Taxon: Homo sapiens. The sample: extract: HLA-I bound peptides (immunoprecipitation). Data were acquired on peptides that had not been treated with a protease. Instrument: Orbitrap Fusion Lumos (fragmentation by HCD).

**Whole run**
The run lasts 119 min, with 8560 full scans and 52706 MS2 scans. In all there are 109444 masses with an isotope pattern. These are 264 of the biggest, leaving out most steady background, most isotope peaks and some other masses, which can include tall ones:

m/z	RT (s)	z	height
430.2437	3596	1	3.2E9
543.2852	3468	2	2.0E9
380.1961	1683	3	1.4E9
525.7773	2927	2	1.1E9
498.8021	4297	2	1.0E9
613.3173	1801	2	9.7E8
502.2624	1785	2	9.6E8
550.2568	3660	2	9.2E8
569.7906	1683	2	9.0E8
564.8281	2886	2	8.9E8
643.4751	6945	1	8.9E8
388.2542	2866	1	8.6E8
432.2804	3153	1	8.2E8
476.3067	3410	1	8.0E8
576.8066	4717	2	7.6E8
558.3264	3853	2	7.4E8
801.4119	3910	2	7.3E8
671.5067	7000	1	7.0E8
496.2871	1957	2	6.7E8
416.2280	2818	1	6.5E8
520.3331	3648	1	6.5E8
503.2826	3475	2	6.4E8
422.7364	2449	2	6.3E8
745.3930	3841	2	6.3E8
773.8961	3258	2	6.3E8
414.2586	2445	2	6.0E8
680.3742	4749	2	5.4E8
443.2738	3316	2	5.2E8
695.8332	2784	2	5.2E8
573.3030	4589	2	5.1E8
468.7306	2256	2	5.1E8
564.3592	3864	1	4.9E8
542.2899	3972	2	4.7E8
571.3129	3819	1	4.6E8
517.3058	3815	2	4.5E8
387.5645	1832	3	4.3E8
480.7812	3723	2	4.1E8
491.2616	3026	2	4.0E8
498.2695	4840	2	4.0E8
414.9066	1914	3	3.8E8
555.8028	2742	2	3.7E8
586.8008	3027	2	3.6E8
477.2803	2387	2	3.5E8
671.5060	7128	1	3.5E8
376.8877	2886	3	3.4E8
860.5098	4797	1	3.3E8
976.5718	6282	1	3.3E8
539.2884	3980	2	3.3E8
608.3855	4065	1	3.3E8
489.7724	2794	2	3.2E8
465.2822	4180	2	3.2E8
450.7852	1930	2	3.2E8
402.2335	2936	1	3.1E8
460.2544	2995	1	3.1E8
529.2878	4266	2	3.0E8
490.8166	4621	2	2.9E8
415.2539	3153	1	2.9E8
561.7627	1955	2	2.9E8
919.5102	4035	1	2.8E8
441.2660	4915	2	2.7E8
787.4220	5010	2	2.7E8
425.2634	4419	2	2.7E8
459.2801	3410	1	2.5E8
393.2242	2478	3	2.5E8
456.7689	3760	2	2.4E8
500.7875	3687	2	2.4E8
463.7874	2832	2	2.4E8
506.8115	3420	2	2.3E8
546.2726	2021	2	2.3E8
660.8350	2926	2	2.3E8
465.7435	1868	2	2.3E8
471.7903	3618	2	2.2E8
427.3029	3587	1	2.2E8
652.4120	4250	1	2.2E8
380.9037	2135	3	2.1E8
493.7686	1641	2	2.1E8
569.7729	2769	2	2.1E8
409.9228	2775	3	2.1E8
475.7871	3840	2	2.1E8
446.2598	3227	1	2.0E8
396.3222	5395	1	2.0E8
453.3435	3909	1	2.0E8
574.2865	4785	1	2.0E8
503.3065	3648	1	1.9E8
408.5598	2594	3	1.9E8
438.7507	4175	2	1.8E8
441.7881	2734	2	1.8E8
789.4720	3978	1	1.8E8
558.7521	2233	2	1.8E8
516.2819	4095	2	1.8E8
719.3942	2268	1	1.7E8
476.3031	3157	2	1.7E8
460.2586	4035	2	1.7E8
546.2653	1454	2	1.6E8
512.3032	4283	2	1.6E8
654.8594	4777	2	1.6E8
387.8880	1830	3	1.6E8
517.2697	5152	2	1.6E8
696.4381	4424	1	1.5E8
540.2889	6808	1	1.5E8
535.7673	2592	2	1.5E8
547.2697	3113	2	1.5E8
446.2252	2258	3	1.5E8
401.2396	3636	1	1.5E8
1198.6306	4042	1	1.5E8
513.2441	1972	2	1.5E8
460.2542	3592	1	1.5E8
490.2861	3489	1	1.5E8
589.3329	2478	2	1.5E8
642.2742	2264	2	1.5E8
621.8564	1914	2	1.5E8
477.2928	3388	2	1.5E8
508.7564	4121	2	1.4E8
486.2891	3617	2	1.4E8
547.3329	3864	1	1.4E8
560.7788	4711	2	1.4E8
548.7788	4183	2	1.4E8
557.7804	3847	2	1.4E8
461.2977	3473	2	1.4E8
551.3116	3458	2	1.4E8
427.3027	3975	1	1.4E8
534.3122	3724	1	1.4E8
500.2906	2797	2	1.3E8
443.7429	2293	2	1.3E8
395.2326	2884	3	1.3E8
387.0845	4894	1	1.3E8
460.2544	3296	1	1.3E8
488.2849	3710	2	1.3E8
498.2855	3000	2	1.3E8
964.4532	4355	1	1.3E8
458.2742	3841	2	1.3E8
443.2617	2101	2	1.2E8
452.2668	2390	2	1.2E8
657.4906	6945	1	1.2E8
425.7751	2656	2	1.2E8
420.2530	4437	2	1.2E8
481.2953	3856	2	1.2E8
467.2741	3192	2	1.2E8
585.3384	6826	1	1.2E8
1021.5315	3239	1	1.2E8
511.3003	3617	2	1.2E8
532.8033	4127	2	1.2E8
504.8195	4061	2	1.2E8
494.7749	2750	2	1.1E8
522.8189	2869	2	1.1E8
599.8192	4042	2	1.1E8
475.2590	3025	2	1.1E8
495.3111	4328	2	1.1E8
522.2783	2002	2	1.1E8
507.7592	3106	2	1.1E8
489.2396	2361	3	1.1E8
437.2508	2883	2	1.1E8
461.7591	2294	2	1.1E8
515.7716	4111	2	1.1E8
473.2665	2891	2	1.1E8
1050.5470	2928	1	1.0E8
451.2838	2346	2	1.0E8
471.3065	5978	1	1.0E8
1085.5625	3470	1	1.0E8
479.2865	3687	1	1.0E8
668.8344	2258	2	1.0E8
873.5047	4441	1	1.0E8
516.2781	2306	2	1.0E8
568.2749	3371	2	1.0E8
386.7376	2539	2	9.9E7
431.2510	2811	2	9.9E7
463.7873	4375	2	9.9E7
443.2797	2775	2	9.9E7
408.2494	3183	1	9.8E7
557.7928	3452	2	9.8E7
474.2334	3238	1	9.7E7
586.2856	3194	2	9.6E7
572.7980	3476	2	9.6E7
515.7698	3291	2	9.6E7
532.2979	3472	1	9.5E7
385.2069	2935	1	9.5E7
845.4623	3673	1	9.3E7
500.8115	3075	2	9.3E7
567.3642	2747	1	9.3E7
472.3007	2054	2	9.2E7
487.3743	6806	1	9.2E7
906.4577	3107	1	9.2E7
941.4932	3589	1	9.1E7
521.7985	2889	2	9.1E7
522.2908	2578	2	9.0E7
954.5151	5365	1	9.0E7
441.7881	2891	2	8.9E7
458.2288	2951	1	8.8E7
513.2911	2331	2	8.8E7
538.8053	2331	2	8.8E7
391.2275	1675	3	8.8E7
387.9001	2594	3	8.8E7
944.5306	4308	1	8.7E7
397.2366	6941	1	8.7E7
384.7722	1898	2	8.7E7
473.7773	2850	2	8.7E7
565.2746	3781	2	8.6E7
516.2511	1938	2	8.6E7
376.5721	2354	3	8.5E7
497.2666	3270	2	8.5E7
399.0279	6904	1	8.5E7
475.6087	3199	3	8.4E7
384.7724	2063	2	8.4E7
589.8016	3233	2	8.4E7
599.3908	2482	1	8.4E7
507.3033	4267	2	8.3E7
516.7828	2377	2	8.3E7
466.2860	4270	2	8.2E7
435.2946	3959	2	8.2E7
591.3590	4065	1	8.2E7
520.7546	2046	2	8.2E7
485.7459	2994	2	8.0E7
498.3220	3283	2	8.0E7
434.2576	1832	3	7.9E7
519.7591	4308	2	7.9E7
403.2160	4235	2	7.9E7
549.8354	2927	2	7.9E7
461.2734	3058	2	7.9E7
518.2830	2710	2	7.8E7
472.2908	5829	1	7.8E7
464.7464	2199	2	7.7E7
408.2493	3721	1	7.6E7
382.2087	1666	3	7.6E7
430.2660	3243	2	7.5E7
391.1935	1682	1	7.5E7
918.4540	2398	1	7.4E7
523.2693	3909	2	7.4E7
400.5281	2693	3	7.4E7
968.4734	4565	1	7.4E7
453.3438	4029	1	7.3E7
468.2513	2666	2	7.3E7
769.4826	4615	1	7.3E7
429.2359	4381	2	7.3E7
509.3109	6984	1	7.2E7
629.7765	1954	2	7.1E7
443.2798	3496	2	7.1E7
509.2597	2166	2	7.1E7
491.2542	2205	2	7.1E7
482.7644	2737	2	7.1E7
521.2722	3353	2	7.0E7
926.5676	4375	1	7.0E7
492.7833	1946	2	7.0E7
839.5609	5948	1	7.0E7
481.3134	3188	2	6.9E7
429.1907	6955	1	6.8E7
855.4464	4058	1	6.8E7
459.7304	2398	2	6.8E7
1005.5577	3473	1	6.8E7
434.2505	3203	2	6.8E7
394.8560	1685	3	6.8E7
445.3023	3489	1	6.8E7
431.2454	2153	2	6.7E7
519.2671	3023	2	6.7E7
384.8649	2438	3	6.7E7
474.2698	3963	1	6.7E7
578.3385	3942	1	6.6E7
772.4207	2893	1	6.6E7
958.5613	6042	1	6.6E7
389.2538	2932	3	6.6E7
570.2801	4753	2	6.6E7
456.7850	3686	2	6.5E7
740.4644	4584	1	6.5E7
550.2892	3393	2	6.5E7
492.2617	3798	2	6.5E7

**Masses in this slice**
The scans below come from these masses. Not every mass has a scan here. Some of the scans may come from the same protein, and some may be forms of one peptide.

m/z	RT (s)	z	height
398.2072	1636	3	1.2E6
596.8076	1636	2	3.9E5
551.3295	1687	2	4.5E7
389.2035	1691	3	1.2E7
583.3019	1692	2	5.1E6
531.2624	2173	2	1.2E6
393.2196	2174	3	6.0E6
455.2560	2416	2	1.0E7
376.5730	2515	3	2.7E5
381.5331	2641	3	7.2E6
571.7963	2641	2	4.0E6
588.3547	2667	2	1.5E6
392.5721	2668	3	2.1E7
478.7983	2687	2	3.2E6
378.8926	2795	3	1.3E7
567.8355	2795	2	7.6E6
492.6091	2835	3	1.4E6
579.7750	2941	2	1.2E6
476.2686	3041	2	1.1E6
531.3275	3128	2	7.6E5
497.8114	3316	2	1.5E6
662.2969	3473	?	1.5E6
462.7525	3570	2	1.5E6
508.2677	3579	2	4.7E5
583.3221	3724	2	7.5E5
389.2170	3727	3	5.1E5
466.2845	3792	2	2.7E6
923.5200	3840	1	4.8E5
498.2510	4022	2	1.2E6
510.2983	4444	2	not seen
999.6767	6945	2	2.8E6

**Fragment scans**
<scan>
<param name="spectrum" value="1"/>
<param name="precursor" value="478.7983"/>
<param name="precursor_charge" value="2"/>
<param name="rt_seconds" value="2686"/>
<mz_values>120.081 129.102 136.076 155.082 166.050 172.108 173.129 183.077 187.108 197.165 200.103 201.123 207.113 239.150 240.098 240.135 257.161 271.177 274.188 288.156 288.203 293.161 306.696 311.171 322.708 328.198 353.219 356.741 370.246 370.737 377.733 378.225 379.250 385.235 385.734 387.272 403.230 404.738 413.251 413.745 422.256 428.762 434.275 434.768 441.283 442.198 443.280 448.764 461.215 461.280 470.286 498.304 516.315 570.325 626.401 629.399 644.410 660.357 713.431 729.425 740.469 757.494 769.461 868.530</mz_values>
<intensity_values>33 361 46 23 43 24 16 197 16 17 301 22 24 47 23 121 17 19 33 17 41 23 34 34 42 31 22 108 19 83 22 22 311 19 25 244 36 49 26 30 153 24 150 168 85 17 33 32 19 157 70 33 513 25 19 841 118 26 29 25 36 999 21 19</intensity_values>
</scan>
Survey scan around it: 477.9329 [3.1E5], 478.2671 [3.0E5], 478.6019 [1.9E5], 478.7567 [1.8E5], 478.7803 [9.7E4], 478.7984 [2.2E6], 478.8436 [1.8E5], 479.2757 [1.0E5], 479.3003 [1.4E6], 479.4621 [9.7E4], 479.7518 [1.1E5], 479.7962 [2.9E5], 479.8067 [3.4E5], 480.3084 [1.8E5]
What each peak is: 172.11 (a2+) | 183.08 (b2-NH3+) | 200.10 (b2+) | 257.16 (internal QK) | 271.18 (y2-NH3+) | 288.20 (y2+) | 311.17 (b3-NH3+) | 328.20 (b3+) | 370.25 (y3-NH3+) | 370.74 (y6-NH3++) | 379.25 (y6++) | 387.27 (y3+) | 404.74 (b7-NH3++) | 413.25 (b7++) | 434.28 (y7-H2O++) | 434.77 (y7-NH3++) | 441.28 (b4+) | 443.28 (y7++) | 470.29 (precursor-NH3++) | 498.30 (y4-H2O+) | 516.32 (y4+) | 570.33 (b5+) | 629.40 (y5+) | 740.47 (y6-NH3+) | 757.49 (y6+) | 868.53 (y7-NH3+)
Assignment: AQKIEVRI - 99%
Source protein: AP-2 complex subunit mu (AP2M1, Q96CW1)

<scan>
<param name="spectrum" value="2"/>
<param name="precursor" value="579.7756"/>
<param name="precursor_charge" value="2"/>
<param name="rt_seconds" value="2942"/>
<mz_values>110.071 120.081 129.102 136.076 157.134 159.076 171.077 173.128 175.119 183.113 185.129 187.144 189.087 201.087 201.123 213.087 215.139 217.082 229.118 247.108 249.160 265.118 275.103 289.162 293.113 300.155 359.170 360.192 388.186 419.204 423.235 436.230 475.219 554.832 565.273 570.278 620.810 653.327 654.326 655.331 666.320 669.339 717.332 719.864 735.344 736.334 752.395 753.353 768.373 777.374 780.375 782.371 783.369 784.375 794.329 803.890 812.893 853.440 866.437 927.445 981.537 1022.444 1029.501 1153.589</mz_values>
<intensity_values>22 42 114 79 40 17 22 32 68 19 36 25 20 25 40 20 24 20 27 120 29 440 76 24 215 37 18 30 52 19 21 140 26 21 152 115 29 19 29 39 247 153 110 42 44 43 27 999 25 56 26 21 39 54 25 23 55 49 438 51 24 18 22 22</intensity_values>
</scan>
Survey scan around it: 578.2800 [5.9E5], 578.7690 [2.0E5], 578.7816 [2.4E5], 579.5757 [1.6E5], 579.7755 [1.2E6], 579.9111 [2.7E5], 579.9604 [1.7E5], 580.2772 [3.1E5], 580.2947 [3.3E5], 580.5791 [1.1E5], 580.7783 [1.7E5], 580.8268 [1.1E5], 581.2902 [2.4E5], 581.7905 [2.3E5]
What each peak is: 120.08 (F immonium) | 136.08 (Y immonium) | 171.08 (internal ST-H2O) | 173.13 (internal IS-CO) | 175.12 (y1+) | 183.11 (internal IS-H2O) | 189.09 (internal ST) | 201.12 (internal IS) | 265.12 (a2+) | 275.10 (b2-H2O+) | 289.16 (y2+) | 293.11 (b2+) | 388.19 (b3-H2O+) | 419.20 (y3-NH3+) | 436.23 (y3+) | 475.22 (b4-H2O+) | 565.27 (y4+) | 666.32 (y5+) | 735.34 (y6-H2O+) | 753.35 (y6+) | 866.44 (y7+) | 1029.50 (y8+)
Assignment: EYISTEFNR - 99%
Source protein: RNA polymerase II-associated factor 1 homolog (PAF1, Q8N7H5)

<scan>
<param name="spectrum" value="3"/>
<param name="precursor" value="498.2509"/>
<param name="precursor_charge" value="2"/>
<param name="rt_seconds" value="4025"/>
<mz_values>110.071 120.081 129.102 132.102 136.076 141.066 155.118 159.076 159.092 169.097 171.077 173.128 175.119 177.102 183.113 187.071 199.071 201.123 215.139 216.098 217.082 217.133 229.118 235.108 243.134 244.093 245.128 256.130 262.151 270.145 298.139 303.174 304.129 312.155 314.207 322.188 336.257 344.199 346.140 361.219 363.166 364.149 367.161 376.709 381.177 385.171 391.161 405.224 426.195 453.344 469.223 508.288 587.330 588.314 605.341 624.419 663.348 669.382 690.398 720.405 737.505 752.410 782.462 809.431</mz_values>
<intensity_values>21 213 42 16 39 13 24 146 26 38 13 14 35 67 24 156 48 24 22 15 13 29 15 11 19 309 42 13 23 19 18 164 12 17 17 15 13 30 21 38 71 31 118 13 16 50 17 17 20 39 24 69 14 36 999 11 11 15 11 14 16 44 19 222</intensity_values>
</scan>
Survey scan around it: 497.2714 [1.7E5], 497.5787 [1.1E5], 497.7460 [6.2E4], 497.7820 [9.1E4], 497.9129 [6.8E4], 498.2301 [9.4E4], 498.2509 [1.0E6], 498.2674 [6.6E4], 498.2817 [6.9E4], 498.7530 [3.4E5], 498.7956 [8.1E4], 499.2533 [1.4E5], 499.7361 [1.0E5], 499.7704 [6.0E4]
What each peak is: 120.08 (F immonium) | 159.08 (a2+) | 175.12 (y1+) | 187.07 (b2+) | 216.10 (a3+) | 217.13 (internal FP-CO) | 244.09 (b3+) | 245.13 (internal FP) | 262.15 (y2+) | 303.17 (y5++) | 344.20 (internal PFV) | 361.22 (y3+) | 363.17 (a4+) | 376.71 (y6++) | 391.16 (b4+) | 508.29 (y4+) | 587.33 (y5-H2O+) | 588.31 (y5-NH3+) | 605.34 (y5+) | 752.41 (y6+) | 809.43 (y7+)
Assignment: DAGFPFVSR - 99%
Source protein: MAX gene-associated protein (MGA, Q8IWI9)

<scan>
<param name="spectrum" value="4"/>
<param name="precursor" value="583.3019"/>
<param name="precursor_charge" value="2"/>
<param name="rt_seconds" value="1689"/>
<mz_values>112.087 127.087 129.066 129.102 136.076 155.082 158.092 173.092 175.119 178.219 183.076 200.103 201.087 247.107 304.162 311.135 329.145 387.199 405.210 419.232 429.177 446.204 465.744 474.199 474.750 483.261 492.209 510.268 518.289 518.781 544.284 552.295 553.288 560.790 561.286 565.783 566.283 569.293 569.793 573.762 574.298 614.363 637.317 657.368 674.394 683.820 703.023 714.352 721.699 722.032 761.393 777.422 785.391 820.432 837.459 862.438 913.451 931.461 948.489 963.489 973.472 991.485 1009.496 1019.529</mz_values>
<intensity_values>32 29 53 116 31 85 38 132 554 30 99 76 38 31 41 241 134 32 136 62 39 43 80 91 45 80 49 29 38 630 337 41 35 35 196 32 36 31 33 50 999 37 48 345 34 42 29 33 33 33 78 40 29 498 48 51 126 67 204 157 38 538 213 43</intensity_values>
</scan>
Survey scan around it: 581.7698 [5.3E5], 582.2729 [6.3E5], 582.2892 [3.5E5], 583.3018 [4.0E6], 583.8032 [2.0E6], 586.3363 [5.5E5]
What each peak is: 112.09 (R-NH3 immonium) | 136.08 (Y immonium) | 158.09 (y1-NH3+) | 173.09 (a2+) | 175.12 (y1+) | 183.08 (b2-H2O+) | 200.10 (internal AQ) | 201.09 (b2+) | 304.16 (y2+) | 311.14 (b3-H2O+) | 329.15 (b3+) | 387.20 (y3-H2O+) | 405.21 (y3+) | 419.23 (y6++) | 474.20 (b4-H2O+) | 474.75 (y7-NH3++) | 483.26 (y7++) | 492.21 (b4+) | 510.27 (y8-NH3++) | 518.78 (y8++) | 544.28 (y4-NH3+) | 574.30 (precursor-H2O++) | 657.37 (y5-NH3+) | 674.39 (y5+) | 761.39 (b6+) | 820.43 (y6-NH3+) | 837.46 (y6+) | 862.44 (b7+) | 948.49 (y7-NH3+) | 963.49 (a8+) | 973.47 (b8-H2O+) | 991.49 (b8+) | 1019.53 (y8-NH3+)
Assignment: EAQYIRTER - 99%
Source protein: Protein-L-isoaspartate O-methyltransferase domain-containing protein 1 (PCMTD1, Q96MG8)

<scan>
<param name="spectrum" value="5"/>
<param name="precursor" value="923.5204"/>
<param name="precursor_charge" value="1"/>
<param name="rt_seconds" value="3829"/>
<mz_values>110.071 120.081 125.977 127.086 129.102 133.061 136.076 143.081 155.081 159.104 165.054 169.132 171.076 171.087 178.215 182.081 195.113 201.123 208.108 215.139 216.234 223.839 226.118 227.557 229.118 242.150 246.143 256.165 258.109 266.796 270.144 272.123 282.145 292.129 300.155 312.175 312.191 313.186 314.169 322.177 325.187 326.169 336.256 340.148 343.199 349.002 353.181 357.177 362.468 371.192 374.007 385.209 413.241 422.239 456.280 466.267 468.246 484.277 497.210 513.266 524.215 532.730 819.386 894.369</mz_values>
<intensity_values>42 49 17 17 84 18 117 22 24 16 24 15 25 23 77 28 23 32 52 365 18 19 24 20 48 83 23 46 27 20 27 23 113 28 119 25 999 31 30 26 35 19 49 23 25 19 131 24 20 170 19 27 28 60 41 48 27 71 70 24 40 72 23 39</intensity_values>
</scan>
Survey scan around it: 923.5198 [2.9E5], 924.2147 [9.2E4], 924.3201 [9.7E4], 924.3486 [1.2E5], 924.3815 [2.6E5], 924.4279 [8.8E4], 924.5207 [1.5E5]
What each peak is: 143.08 (internal AA) | 195.11 (internal PP) | 201.12 (a2+) | 215.14 (y2+) | 226.12 (internal QP) | 229.12 (b2+) | 242.15 (internal LQ) | 256.17 (internal AAL) | 300.16 (b3+) | 312.19 (y3+) | 313.19 (internal ALQ) | 343.20 (a4+) | 353.18 (b4-H2O+) | 371.19 (b4+) | 422.24 (y4-H2O+) | 456.28 (a5+) | 466.27 (b5-H2O+) | 484.28 (b5+)
Assignment: EVAALQPPV - 95%
Source protein: Collagen alpha-1(XVIII) chain (COL18A1, P39060)

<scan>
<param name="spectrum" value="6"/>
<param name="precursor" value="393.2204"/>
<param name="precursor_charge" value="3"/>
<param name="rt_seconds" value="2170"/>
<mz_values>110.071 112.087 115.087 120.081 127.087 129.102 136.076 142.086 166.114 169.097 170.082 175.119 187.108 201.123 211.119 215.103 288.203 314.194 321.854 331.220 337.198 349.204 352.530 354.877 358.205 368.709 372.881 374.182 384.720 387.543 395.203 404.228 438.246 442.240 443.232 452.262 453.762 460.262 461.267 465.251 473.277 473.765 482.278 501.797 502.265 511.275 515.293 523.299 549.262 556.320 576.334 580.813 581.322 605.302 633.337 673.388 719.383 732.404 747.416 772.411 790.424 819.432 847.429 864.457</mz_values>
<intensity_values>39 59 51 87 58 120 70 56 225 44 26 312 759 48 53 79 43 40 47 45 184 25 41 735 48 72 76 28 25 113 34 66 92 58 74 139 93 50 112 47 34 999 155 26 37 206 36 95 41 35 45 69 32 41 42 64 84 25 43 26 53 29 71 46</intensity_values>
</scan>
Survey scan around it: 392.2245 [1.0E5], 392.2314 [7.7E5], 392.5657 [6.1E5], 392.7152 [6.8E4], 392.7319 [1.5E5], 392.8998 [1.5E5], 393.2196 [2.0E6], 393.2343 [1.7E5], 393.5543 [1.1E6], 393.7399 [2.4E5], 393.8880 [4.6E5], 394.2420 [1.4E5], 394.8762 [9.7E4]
What each peak is: 112.09 (R-NH3 immonium) | 136.08 (Y immonium) | 166.11 (y2++) | 175.12 (y1+) | 187.11 (a2+) | 215.10 (b2+) | 314.19 (y2-NH3+) | 321.85 (y7+++) | 331.22 (y2+) | 354.88 (y8+++) | 368.71 (y5++) | 387.54 (precursor-NH3+++) | 438.25 (y6-NH3++) | 442.24 (b4+) | 443.23 (y3-NH3+) | 460.26 (y3+) | 473.28 (y7-H2O++) | 473.77 (y7-NH3++) | 482.28 (y7++) | 502.27 (b8++) | 523.30 (y8-NH3++) | 556.32 (y4-NH3+) | 605.30 (b5+) | 719.38 (y5-NH3+) | 819.43 (a7+) | 847.43 (b7+)
Assignment: DVARYIERR - 99%
Source protein: Alanine aminotransferase 1 (GPT, P24298)

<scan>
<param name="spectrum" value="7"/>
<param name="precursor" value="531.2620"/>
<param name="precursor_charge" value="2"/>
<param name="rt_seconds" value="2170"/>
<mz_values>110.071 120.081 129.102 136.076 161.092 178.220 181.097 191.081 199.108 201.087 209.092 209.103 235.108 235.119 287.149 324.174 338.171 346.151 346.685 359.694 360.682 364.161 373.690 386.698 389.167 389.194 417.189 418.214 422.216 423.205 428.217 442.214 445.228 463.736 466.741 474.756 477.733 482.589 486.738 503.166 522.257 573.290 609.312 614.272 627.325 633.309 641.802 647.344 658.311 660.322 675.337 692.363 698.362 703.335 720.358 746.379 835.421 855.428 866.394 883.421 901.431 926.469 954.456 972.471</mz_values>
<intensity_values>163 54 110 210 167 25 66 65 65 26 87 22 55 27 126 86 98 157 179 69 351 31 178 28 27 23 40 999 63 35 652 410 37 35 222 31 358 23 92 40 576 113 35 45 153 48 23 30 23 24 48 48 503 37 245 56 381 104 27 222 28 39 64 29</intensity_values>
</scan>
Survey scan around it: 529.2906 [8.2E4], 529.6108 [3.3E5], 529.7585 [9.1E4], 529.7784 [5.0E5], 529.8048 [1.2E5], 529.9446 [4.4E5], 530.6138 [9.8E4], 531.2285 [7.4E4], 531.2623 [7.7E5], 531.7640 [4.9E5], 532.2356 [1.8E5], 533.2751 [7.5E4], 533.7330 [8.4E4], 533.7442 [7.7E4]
What each peak is: 110.07 (H immonium) | 120.08 (F immonium) | 136.08 (Y immonium) | 161.09 (y2+) | 199.11 (a2+) | 209.09 (b2-H2O+) | 209.10 (internal HA) | 235.11 (internal YA) | 235.12 (internal PH) | 287.15 (b5-H2O++) | 346.15 (b3-H2O+) | 360.68 (b6-H2O++) | 364.16 (b3+) | 417.19 (b4-H2O+) | 418.21 (y7++) | 442.21 (b7-H2O++) | 466.74 (y8++) | 477.73 (b8-H2O++) | 486.74 (b8++) | 522.26 (precursor-H2O++) | 573.29 (b5-H2O+) | 627.33 (y5+) | 698.36 (y6+) | 720.36 (b6-H2O+) | 835.42 (y7+) | 883.42 (b7-H2O+) | 901.43 (b7+) | 954.46 (b8-H2O+) | 972.47 (b8+)
Assignment: EPHARFYAA - 99%
Source protein: cAMP-dependent protein kinase catalytic subunit alpha (PRKACA, P17612) (or a close relative)

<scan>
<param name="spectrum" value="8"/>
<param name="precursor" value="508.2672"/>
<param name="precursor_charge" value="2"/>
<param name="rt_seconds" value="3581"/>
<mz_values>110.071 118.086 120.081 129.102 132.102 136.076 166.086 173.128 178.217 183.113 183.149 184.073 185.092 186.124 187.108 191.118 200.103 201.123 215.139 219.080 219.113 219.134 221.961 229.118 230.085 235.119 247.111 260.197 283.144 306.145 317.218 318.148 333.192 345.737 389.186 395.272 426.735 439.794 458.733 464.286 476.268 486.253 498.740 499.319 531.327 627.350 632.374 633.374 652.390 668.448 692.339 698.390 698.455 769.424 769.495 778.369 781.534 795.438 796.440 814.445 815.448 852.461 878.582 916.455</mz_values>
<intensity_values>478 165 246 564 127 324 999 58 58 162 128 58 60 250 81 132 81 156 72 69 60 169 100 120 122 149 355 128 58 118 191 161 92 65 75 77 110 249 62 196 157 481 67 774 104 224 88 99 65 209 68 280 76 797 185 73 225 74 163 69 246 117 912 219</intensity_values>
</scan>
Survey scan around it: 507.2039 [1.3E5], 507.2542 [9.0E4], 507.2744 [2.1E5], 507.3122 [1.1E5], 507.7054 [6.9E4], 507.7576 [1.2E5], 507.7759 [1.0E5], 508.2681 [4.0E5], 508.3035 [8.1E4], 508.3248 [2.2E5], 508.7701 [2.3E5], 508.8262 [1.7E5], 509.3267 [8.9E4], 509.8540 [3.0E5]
What each peak is: 120.08 (F immonium) | 132.10 (y1+) | 136.08 (Y immonium) | 183.11 (b2-CH4SO+) | 247.11 (b2+) | 260.20 (y2+) | 306.15 (internal AAY) | 317.22 (y3+) | 318.15 (b3+) | 333.19 (internal FGK) | 389.19 (b4+) | 426.74 (y8-CH4SO++) | 458.73 (y8++) | 464.29 (y4+) | 476.27 (precursor-CH4SO++) | 627.35 (y5+) | 692.34 (b7-CH4SO+) | 698.39 (y6+) | 769.42 (y7+) | 852.46 (y8-CH4SO+) | 916.46 (y8+)
Assignment: VM(ox)AAYFGKI - 99%
Source protein: AP-2 complex subunit mu (AP2M1, Q96CW1)

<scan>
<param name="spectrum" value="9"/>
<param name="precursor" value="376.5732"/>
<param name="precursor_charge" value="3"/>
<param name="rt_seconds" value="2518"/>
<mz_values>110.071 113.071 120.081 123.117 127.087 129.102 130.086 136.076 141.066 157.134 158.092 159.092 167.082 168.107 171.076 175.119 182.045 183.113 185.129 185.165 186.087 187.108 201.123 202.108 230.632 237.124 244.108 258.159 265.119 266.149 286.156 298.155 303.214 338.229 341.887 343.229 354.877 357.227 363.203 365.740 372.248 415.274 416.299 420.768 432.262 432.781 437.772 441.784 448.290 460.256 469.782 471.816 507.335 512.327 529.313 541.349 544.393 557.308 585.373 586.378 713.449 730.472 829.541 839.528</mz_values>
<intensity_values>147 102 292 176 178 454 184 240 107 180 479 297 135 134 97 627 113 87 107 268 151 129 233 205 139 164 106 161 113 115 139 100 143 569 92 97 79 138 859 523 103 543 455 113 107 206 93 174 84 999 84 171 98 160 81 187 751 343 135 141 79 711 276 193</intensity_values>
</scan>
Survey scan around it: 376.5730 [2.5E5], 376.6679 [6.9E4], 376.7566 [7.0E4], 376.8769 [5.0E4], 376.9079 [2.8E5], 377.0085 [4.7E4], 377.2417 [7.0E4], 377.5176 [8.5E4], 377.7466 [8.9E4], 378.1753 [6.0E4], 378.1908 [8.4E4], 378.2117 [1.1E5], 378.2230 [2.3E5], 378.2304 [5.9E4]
What each peak is: 158.09 (a2+) | 159.09 (W immonium) | 175.12 (y1+) | 186.09 (b2+) | 303.21 (y2+) | 357.23 (y5-NH3++) | 365.74 (y5++) | 415.27 (y6++) | 416.30 (y3+) | 471.82 (y7++) | 507.34 (y8++) | 544.39 (y4+) | 713.45 (y5-NH3+) | 730.47 (y5+) | 829.54 (y6+)
Assignment: NAIVWKIKR - 99%
Source protein: AP-2 complex subunit mu (AP2M1, Q96CW1)

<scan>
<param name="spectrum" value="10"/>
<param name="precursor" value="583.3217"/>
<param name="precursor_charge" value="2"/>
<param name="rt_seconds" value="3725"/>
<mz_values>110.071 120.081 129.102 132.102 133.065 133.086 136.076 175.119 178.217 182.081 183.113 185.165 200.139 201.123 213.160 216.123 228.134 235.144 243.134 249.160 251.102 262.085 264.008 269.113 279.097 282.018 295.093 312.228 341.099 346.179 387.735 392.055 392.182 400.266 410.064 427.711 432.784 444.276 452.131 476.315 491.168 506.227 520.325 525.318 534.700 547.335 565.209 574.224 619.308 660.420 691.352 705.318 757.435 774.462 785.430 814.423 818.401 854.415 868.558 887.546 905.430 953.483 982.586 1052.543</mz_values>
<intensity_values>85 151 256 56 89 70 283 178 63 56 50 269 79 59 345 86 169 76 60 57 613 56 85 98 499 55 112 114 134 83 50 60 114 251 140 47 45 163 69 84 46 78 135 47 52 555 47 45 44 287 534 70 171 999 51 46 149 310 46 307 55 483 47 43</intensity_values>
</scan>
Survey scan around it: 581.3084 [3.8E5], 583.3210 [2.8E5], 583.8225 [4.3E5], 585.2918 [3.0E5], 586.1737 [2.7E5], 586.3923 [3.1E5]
What each peak is: 120.08 (F immonium) | 136.08 (Y immonium) | 175.12 (y1+) | 200.14 (internal IN-CO) | 228.13 (internal IN) | 251.10 (a2+) | 279.10 (b2+) | 387.74 (y6++) | 392.18 (b3+) | 400.27 (y3+) | 444.28 (y7++) | 506.23 (b4+) | 547.34 (y4+) | 619.31 (b5+) | 660.42 (y5+) | 757.44 (y6-NH3+) | 774.46 (y6+) | 887.55 (y7+)
Assignment: DYINIFPKR - 99%
Source protein: Adhesion G protein-coupled receptor L4 (ADGRL4, Q9HBW9)

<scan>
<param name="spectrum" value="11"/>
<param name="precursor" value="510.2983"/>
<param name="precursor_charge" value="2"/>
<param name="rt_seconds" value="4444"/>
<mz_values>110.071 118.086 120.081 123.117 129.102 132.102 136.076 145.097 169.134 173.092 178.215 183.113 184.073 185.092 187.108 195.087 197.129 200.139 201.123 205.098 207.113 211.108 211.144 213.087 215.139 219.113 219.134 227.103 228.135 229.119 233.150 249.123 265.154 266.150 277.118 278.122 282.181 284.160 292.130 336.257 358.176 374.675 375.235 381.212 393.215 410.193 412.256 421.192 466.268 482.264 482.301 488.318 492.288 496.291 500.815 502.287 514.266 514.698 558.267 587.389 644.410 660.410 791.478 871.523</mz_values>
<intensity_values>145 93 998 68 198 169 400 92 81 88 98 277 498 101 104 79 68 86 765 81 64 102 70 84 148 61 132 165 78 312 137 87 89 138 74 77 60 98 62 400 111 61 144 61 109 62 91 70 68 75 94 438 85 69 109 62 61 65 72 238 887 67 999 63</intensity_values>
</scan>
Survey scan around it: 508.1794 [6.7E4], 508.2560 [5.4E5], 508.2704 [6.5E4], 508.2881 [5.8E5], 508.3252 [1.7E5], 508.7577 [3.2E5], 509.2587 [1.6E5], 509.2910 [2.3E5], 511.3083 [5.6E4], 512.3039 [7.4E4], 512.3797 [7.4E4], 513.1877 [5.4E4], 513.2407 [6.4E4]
What each peak is: 120.08 (F immonium) | 132.10 (y1+) | 201.12 (a2+) | 205.10 (internal FG) | 211.11 (b2-H2O+) | 219.13 (y2+) | 229.12 (b2+) | 358.18 (b3-H2O+) | 375.24 (y3+) | 488.32 (y4+) | 514.27 (b5-H2O+) | 587.39 (y5+) | 644.41 (y6+) | 791.48 (y7+)
Assignment: EVFGVIRSL - 99%
Source protein: Splicing factor 3B subunit 3 (SF3B3, Q15393)

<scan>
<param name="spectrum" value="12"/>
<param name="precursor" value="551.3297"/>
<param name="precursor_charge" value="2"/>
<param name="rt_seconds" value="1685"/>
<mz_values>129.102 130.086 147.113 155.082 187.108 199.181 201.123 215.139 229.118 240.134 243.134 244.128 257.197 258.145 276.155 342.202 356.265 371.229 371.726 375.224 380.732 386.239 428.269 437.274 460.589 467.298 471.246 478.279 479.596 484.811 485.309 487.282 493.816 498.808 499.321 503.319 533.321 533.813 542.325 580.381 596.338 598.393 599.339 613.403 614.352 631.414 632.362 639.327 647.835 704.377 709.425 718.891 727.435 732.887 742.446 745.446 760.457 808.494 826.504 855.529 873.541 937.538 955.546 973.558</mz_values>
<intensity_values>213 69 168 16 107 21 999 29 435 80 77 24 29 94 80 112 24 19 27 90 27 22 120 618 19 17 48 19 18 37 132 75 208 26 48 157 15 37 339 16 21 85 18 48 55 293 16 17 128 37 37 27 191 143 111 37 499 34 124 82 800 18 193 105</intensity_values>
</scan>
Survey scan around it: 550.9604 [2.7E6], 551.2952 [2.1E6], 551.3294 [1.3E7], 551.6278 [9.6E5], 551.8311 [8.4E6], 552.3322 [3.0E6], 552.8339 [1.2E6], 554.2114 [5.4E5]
What each peak is: 129.10 (y1-H2O+) | 130.09 (y1-NH3+) | 147.11 (y1+) | 201.12 (a2+) | 215.14 (internal LE-CO) | 229.12 (b2+) | 243.13 (internal LE) | 257.20 (internal KK) | 258.15 (y2-H2O+) | 276.16 (y2+) | 342.20 (b3+) | 356.27 (internal KKV) | 371.23 (internal LEK) | 371.73 (y6-H2O++) | 375.22 (y3+) | 380.73 (y6++) | 386.24 (internal EKK) | 428.27 (y7-H2O++) | 437.27 (y7++) | 471.25 (b4+) | 478.28 (b8++) | 484.81 (y8-H2O++) | 485.31 (y4-H2O+) | 493.82 (y8++) | 499.32 (internal LEKK) | 503.32 (y4+) | 542.33 (precursor-H2O++) | 599.34 (b5+) | 613.40 (y5-H2O+) | 631.41 (y5+) | 709.43 (b6-H2O+) | 727.44 (b6+) | 742.45 (y6-H2O+) | 760.46 (y6+) | 808.49 (b7-H2O+) | 826.50 (b7+) | 855.53 (y7-H2O+) | 873.54 (y7+) | 937.54 (b8-H2O+) | 955.55 (b8+)
Assignment: DILEKKVEK - 99%
Source protein: Heat shock protein HSP 90-alpha (HSP90AA1, P07900)

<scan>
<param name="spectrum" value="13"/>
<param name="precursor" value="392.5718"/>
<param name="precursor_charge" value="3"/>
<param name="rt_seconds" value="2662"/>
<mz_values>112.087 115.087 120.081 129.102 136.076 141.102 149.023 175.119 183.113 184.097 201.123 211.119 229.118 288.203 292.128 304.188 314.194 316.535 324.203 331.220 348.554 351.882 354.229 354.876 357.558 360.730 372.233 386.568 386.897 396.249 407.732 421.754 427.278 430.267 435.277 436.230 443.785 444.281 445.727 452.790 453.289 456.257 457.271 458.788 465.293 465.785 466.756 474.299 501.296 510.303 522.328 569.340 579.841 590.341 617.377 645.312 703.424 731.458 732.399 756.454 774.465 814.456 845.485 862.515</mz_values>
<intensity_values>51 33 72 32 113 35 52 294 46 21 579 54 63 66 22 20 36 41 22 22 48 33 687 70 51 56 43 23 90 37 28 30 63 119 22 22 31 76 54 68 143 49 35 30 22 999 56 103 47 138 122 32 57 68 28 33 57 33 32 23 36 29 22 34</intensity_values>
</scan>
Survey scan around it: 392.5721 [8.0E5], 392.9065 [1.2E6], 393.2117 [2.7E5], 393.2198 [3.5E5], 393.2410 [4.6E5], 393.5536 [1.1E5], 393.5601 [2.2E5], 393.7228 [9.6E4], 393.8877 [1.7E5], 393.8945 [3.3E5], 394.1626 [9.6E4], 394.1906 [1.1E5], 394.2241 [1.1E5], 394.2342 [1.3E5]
What each peak is: 112.09 (R-NH3 immonium) | 136.08 (Y immonium) | 175.12 (y1+) | 201.12 (a2+) | 229.12 (b2+) | 304.19 (y4++) | 314.19 (y2-NH3+) | 316.54 (y7+++) | 331.22 (y2+) | 354.23 (y8+++) | 360.73 (y5++) | 386.57 (precursor-H2O+++) | 386.90 (precursor-NH3+++) | 427.28 (y3-NH3+) | 430.27 (y6-NH3++) | 456.26 (b4+) | 465.79 (y7-NH3++) | 474.30 (y7++) | 501.30 (b8++) | 522.33 (y8-NH3++) | 569.34 (b5+) | 590.34 (y4-NH3+) | 703.42 (y5-NH3+) | 732.40 (b6+) | 845.49 (b7+)
Assignment: DLARIYIRR - 99%
Source protein: Protein-L-isoaspartate O-methyltransferase domain-containing protein 1 (PCMTD1, Q96MG8)

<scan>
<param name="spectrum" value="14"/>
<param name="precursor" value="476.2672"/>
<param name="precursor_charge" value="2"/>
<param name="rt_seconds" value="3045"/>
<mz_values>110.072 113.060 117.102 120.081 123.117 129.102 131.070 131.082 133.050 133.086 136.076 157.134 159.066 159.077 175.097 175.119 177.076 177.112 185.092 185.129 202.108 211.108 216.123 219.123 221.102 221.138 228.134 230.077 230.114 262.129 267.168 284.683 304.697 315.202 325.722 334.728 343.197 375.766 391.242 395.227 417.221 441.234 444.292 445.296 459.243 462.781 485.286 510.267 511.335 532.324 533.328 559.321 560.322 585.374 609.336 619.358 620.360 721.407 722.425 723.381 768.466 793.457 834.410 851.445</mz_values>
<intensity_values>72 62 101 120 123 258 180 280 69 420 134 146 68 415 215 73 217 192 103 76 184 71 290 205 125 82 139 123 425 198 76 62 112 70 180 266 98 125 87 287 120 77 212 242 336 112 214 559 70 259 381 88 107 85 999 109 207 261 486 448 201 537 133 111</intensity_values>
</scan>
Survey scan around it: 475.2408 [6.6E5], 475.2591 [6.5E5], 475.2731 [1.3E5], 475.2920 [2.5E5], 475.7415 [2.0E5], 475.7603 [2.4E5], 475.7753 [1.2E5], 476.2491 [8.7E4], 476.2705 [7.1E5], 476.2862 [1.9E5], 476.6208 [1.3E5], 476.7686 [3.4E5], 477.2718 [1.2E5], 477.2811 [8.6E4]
What each peak is: 120.08 (F immonium) | 131.08 (a2+) | 159.08 (b2+) | 230.11 (b3+) | 315.20 (a4+) | 343.20 (b4+) | 510.27 (y4+) | 609.34 (y5+) | 722.43 (y6+) | 793.46 (y7+)
Assignment: SAALVSRTF - 99%
Source protein: ATP-binding cassette sub-family D member 1 (ABCD1, P33897)

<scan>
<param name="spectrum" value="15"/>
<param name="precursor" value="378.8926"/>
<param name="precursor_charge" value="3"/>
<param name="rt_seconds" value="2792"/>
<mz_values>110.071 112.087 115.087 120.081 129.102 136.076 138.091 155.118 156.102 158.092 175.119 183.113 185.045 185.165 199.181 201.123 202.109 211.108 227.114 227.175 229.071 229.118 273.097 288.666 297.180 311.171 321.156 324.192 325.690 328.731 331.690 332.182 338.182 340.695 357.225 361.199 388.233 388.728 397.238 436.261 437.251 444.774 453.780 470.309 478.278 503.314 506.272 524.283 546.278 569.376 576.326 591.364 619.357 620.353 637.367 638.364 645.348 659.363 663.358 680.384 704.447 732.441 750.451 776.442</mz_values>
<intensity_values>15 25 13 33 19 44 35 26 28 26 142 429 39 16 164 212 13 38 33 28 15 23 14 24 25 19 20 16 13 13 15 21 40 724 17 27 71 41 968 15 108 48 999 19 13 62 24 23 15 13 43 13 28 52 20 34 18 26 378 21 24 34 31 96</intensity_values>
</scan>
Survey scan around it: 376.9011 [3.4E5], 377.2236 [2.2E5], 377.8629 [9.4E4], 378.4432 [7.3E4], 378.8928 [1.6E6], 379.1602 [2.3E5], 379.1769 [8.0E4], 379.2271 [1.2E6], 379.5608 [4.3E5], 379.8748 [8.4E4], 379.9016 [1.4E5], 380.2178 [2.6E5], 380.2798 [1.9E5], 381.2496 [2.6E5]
What each peak is: 112.09 (R-NH3 immonium) | 136.08 (Y immonium) | 158.09 (y1-NH3+) | 175.12 (y1+) | 199.18 (internal LI-CO) | 201.12 (a2+) | 211.11 (b2-H2O+) | 227.18 (internal LI) | 229.12 (b2+) | 288.67 (y4-NH3++) | 297.18 (y4++) | 321.16 (y2-NH3+) | 324.19 (b3-H2O+) | 331.69 (y5-H2O++) | 332.18 (y5-NH3++) | 338.18 (y2+) | 340.70 (y5++) | 357.23 (internal ISR) | 388.23 (y6-H2O++) | 388.73 (y6-NH3++) | 397.24 (y6++) | 437.25 (y3+) | 444.77 (y7-H2O++) | 453.78 (y7++) | 470.31 (internal LISR) | 503.31 (y8++) | 506.27 (internal SRVY) | 576.33 (y4-NH3+) | 663.36 (y5-NH3+) | 680.38 (y5+) | 776.44 (y6-NH3+)
Assignment: EVLISRVYR - 99%
Source protein: AP-2 complex subunit mu (AP2M1, Q96CW1)

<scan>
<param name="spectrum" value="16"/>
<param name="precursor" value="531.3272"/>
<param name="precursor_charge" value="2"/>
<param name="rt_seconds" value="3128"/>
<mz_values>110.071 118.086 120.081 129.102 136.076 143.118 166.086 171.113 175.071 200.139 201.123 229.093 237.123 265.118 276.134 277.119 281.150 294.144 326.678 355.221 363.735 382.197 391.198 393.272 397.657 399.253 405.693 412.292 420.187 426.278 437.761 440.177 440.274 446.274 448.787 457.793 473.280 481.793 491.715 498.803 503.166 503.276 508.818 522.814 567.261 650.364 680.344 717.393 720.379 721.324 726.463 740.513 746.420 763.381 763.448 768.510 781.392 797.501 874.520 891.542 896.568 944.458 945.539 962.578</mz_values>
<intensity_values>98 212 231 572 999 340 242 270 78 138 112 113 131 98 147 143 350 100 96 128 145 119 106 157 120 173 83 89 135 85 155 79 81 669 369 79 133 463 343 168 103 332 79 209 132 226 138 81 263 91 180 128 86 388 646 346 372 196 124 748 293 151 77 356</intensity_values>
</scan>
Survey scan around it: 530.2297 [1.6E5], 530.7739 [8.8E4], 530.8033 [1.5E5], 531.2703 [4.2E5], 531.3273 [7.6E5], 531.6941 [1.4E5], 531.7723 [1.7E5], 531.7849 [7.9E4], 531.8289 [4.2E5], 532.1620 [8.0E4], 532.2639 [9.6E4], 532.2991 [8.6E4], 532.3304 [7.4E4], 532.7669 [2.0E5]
What each peak is: 120.08 (F immonium) | 143.12 (a2+) | 166.09 (y1+) | 171.11 (b2+) | 200.14 (internal AK) | 201.12 (internal SL) | 276.13 (y2-H2O+) | 277.12 (y2-NH3+) | 294.14 (y2+) | 412.29 (b4+) | 437.76 (y7-NH3++) | 440.27 (b8-NH3++) | 446.27 (y7++) | 448.79 (b8++) | 473.28 (y8-NH3++) | 481.79 (y8++) | 522.81 (precursor-NH3++) | 650.36 (y5+) | 740.51 (a7+) | 746.42 (y6-NH3+) | 763.45 (y6+) | 768.51 (b7+) | 874.52 (y7-NH3+) | 891.54 (y7+) | 896.57 (b8+) | 962.58 (y8+)
Assignment: VAKLRSLQF - 99%
Source protein: Nuclear receptor subfamily 5 group A member 2 (NR5A2, O00482)

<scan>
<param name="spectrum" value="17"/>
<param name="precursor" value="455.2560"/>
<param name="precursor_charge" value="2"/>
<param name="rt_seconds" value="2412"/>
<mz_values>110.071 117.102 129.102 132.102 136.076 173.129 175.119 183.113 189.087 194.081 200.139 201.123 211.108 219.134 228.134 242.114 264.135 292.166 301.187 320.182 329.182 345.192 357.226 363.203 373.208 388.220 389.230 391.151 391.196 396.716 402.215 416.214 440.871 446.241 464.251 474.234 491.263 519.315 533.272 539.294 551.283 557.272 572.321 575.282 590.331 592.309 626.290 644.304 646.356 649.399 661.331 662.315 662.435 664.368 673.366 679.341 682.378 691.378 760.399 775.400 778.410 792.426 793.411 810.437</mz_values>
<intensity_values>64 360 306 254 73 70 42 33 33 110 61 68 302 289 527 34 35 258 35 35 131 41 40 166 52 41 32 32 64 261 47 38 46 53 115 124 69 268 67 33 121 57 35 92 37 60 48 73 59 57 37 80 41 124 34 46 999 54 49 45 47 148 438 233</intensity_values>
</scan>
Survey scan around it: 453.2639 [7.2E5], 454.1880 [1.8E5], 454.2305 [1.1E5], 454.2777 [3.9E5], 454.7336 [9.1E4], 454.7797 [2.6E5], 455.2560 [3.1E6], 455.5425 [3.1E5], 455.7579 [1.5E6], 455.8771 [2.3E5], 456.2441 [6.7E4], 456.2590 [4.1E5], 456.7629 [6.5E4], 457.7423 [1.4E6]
What each peak is: 132.10 (y1+) | 136.08 (Y immonium) | 189.09 (internal TS) | 200.14 (a2+) | 201.12 (y2-H2O+) | 211.11 (b2-NH3+) | 219.13 (y2+) | 228.13 (b2+) | 292.17 (internal YK) | 301.19 (internal KAT) | 320.18 (y3+) | 363.20 (a3+) | 373.21 (y4-H2O+) | 388.22 (internal KATS) | 391.20 (b3+) | 396.72 (y7-H2O++) | 464.25 (internal YKAT) | 491.26 (internal QYKA) | 519.32 (y5+) | 572.32 (b5-H2O+) | 590.33 (b5+) | 664.37 (y6-H2O+) | 673.37 (b6-H2O+) | 682.38 (y6+) | 691.38 (b6+) | 760.40 (b7-H2O+) | 778.41 (b7+) | 792.43 (y7-H2O+) | 793.41 (y7-NH3+) | 810.44 (y7+)
Assignment: VQYKATSL - 99%
Source protein: RNA polymerase II-associated factor 1 homolog (PAF1, Q8N7H5)

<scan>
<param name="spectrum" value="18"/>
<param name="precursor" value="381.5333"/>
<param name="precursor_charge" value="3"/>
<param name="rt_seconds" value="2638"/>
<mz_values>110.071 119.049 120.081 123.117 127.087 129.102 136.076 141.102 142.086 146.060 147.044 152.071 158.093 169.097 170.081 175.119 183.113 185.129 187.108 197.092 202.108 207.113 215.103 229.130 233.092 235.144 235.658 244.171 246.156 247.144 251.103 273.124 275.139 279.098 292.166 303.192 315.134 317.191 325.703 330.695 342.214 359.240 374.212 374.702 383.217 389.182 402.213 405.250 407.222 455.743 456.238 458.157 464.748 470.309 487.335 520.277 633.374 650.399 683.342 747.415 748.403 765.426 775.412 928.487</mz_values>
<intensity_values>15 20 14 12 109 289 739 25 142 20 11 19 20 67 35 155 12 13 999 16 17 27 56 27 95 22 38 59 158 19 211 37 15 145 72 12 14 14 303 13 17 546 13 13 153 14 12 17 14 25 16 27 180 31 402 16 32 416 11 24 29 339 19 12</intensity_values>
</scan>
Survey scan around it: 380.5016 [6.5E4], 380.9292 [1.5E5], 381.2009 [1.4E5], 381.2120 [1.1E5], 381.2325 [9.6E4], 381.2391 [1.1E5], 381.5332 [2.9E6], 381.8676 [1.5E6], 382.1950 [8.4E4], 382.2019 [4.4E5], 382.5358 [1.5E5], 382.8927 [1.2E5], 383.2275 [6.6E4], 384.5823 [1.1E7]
What each peak is: 136.08 (Y immonium) | 158.09 (y1-NH3+) | 175.12 (y1+) | 185.13 (internal IA) | 187.11 (a2+) | 197.09 (b2-H2O+) | 215.10 (b2+) | 229.13 (y2-NH3+) | 235.66 (y4-NH3++) | 244.17 (y4++) | 246.16 (y2+) | 251.10 (internal YD-CO) | 279.10 (internal YD) | 292.17 (internal YK) | 317.19 (y5-NH3++) | 325.70 (y5++) | 342.21 (y3-NH3+) | 359.24 (y3+) | 374.21 (y6-H2O++) | 374.70 (y6-NH3++) | 383.22 (y6++) | 405.25 (internal YKI) | 455.74 (y7-H2O++) | 456.24 (y7-NH3++) | 464.75 (y7++) | 470.31 (y4-NH3+) | 487.34 (y4+) | 520.28 (internal DYKI) | 633.37 (y5-NH3+) | 650.40 (y5+) | 747.42 (y6-H2O+) | 748.40 (y6-NH3+) | 765.43 (y6+) | 928.49 (y7+)
Assignment: DVYDYKIAR - 99%
Source protein: RNA polymerase II-associated factor 1 homolog (PAF1, Q8N7H5)

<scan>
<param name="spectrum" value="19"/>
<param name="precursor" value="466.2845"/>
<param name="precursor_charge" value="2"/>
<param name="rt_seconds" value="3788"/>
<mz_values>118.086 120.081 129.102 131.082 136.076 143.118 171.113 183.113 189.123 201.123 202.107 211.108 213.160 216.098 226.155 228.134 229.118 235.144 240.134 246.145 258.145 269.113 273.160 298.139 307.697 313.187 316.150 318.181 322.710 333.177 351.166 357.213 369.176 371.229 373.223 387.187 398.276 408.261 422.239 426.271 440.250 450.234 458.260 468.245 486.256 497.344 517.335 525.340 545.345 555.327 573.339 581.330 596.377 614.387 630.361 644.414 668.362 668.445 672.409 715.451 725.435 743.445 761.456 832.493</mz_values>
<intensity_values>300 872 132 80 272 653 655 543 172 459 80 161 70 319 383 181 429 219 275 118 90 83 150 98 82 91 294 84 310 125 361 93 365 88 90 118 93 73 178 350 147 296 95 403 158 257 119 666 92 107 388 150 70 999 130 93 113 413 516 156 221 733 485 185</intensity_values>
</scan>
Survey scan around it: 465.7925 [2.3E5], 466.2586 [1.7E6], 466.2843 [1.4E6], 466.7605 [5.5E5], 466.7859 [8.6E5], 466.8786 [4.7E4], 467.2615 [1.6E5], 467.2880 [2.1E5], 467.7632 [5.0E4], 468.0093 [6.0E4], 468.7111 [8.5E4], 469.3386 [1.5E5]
What each peak is: 120.08 (F immonium) | 143.12 (a2+) | 171.11 (b2+) | 189.12 (y2+) | 307.70 (y6++) | 313.19 (internal PKS) | 318.18 (b3+) | 371.23 (y4-H2O+) | 373.22 (internal FPK) | 426.27 (internal PKSL) | 517.34 (y5+) | 525.34 (internal PKSLV) | 596.38 (y6-H2O+) | 614.39 (y6+) | 630.36 (b6+) | 715.45 (a7+) | 725.44 (b7-H2O+) | 743.45 (b7+) | 761.46 (y7+) | 832.49 (y8+)
Assignment: VAFPKSLVA - 99%
Source protein: MAX gene-associated protein (MGA, Q8IWI9)

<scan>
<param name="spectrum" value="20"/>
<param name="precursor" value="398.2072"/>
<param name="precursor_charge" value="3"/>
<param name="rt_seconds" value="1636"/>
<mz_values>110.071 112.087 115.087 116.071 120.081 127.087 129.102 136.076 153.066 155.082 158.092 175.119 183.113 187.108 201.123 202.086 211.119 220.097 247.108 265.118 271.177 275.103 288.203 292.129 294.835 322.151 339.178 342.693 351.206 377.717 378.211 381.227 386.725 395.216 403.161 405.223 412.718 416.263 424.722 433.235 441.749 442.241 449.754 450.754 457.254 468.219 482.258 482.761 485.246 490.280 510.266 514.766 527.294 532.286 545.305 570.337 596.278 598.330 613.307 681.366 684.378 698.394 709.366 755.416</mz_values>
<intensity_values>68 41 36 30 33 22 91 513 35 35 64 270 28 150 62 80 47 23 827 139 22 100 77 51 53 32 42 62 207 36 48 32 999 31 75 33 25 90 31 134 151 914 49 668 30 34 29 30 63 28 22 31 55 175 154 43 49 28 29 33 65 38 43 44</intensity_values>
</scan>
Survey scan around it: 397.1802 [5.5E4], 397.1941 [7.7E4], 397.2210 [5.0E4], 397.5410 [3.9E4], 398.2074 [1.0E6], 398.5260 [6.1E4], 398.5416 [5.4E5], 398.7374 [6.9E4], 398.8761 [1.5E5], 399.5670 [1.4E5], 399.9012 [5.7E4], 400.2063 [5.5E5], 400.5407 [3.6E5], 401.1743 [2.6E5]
What each peak is: 112.09 (R-NH3 immonium) | 136.08 (Y immonium) | 158.09 (y1-NH3+) | 175.12 (y1+) | 265.12 (a2+) | 271.18 (y2-NH3+) | 275.10 (b2-H2O+) | 288.20 (y2+) | 292.13 (internal YQ) | 342.69 (y5-NH3++) | 351.21 (y5++) | 377.72 (y6-H2O++) | 378.21 (y6-NH3++) | 386.73 (y6++) | 403.16 (b3-H2O+) | 416.26 (y3+) | 441.75 (y7-H2O++) | 442.24 (y7-NH3++) | 450.75 (y7++) | 485.25 (internal QARE) | 527.29 (y4-H2O+) | 532.29 (y8++) | 545.31 (y4+) | 684.38 (y5-NH3+) | 755.42 (y6-NH3+)
Assignment: EYQAREQLR - 99%
Source protein: MIF4G domain-containing protein (MIF4GD, A9UHW6)

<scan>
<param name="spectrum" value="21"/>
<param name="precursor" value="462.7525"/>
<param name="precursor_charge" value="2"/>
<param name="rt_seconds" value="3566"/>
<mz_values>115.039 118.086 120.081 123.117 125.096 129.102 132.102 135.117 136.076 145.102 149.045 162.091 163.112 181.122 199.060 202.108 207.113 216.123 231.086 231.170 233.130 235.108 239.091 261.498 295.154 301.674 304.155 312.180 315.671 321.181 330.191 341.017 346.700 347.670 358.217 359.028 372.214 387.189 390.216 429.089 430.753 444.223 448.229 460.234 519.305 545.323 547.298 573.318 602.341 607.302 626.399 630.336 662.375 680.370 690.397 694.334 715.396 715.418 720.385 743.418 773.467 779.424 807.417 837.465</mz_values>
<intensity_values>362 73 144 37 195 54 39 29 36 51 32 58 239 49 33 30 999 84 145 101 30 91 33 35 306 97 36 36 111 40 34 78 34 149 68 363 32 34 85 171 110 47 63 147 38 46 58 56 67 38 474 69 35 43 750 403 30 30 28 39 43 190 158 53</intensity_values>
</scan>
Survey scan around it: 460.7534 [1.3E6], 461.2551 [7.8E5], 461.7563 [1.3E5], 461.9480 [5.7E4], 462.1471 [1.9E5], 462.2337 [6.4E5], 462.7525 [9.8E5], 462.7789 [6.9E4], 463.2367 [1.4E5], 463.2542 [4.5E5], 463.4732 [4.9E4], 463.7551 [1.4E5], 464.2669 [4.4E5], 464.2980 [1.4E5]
What each peak is: 118.09 (y1+) | 120.08 (F immonium) | 207.11 (a2+) | 231.17 (y2+) | 235.11 (b2+) | 347.67 (b6++) | 430.75 (precursor-CH4SO++) | 448.23 (b4+) | 460.23 (internal GRVM(ox)) | 519.31 (a5+) | 547.30 (b5+) | 626.40 (y6-CH4SO+) | 630.34 (b6-CH4SO+) | 690.40 (y6+) | 694.33 (b6+) | 743.42 (b7-CH4SO+) | 773.47 (y7-CH4SO+) | 779.42 (a7+) | 807.42 (b7+) | 837.47 (y7+)
Assignment: SFGRVM(ox)LV - 99%
Source protein: cAMP-dependent protein kinase catalytic subunit alpha (PRKACA, P17612) (or a close relative)

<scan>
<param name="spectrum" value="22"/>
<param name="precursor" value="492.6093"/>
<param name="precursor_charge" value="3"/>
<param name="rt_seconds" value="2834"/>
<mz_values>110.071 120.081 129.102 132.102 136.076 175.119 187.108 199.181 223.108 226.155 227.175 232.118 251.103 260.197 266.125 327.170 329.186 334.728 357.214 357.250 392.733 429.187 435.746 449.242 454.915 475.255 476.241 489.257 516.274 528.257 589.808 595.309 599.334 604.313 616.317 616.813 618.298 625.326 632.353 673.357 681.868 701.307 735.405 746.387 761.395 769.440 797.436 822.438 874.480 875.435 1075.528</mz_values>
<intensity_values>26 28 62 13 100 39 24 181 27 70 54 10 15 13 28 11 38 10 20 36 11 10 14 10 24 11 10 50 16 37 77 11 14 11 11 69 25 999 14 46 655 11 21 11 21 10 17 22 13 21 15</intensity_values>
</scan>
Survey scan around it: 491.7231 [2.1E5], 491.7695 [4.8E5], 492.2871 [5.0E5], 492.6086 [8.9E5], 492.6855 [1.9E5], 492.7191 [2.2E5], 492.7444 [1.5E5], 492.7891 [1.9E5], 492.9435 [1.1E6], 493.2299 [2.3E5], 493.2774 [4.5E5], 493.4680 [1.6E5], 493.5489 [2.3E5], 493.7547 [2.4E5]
What each peak is: 120.08 (F immonium) | 175.12 (y1+) | 199.18 (a2+) | 227.18 (b2+) | 454.92 (y10+++) | 489.26 (y3+) | 516.27 (y7++) | 589.81 (y8++) | 616.32 (y9-H2O++) | 616.81 (y9-NH3++) | 618.30 (y4+) | 625.33 (y9++) | 673.36 (y10-NH3++) | 681.87 (y10++) | 875.44 (y6+)
Assignment: ILAFREKEWQR - 99%
Source protein: Aminoacylase-1 (ACY1, Q03154)

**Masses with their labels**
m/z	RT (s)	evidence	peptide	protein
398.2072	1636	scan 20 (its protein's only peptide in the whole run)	EYQAREQLR	MIF4GD (rests on one peptide)
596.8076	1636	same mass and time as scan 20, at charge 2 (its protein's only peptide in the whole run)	EYQAREQLR	MIF4GD (rests on one peptide)
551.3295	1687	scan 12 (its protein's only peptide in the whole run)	DILEKKVEK	HSP90AA1 (rests on one peptide)
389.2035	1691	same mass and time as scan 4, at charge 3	EAQYIRTER	PCMTD1
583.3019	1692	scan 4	EAQYIRTER	PCMTD1
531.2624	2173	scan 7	EPHARFYAA	PRKACA (or a close relative)
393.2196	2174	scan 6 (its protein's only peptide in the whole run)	DVARYIERR	GPT (rests on one peptide)
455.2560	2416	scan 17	VQYKATSL	PAF1
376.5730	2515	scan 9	NAIVWKIKR	AP2M1
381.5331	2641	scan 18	DVYDYKIAR	PAF1
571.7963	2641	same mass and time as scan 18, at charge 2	DVYDYKIAR	PAF1
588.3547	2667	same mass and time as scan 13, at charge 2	DLARIYIRR	PCMTD1
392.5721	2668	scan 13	DLARIYIRR	PCMTD1
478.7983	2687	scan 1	AQKIEVRI	AP2M1
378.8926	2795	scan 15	EVLISRVYR	AP2M1
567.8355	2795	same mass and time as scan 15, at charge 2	EVLISRVYR	AP2M1
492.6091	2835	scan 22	ILAFREKEWQR	ACY1
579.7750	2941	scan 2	EYISTEFNR	PAF1
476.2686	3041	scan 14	SAALVSRTF	ABCD1
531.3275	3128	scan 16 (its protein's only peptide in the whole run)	VAKLRSLQF	NR5A2 (rests on one peptide)
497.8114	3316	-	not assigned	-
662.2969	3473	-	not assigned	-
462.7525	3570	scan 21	SFGRVM(ox)LV	PRKACA (or a close relative)
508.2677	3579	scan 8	VM(ox)AAYFGKI	AP2M1
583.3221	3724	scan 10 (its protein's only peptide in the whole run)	DYINIFPKR	ADGRL4 (rests on one peptide)
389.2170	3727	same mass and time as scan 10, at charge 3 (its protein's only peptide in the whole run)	DYINIFPKR	ADGRL4 (rests on one peptide)
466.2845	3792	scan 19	VAFPKSLVA	MGA
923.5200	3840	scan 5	EVAALQPPV	COL18A1
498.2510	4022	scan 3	DAGFPFVSR	MGA
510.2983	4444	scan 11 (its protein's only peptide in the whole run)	EVFGVIRSL	SF3B3 (rests on one peptide)
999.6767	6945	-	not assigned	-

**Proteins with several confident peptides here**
- Scans 1, 8, 9 and 15: 4 peptides of AP-2 complex subunit mu (AP2M1, Q96CW1). These scans cover residues 13-21, 88-96, 317-324 and 349-357 of its 435 residues.
- Scans 2, 17 and 18: 3 peptides of RNA polymerase II-associated factor 1 homolog (PAF1, Q8N7H5). These scans cover residues 59-66, 135-143 and 285-293 of its 531 residues.
- Scans 3 and 19: 2 peptides of MAX gene-associated protein (MGA, Q8IWI9). These scans cover residues 774-782 and 1673-1681 of its 3065 residues.
- Scans 4 and 13: 2 peptides of Protein-L-isoaspartate O-methyltransferase domain-containing protein 1 (PCMTD1, Q96MG8). These scans cover residues 20-28 and 245-253 of its 357 residues.
- Scans 7 and 21: 2 peptides of cAMP-dependent protein kinase catalytic subunit alpha (PRKACA, P17612). These scans cover residues 54-61 and 141-149 of its 351 residues. Each could also come from a close relative.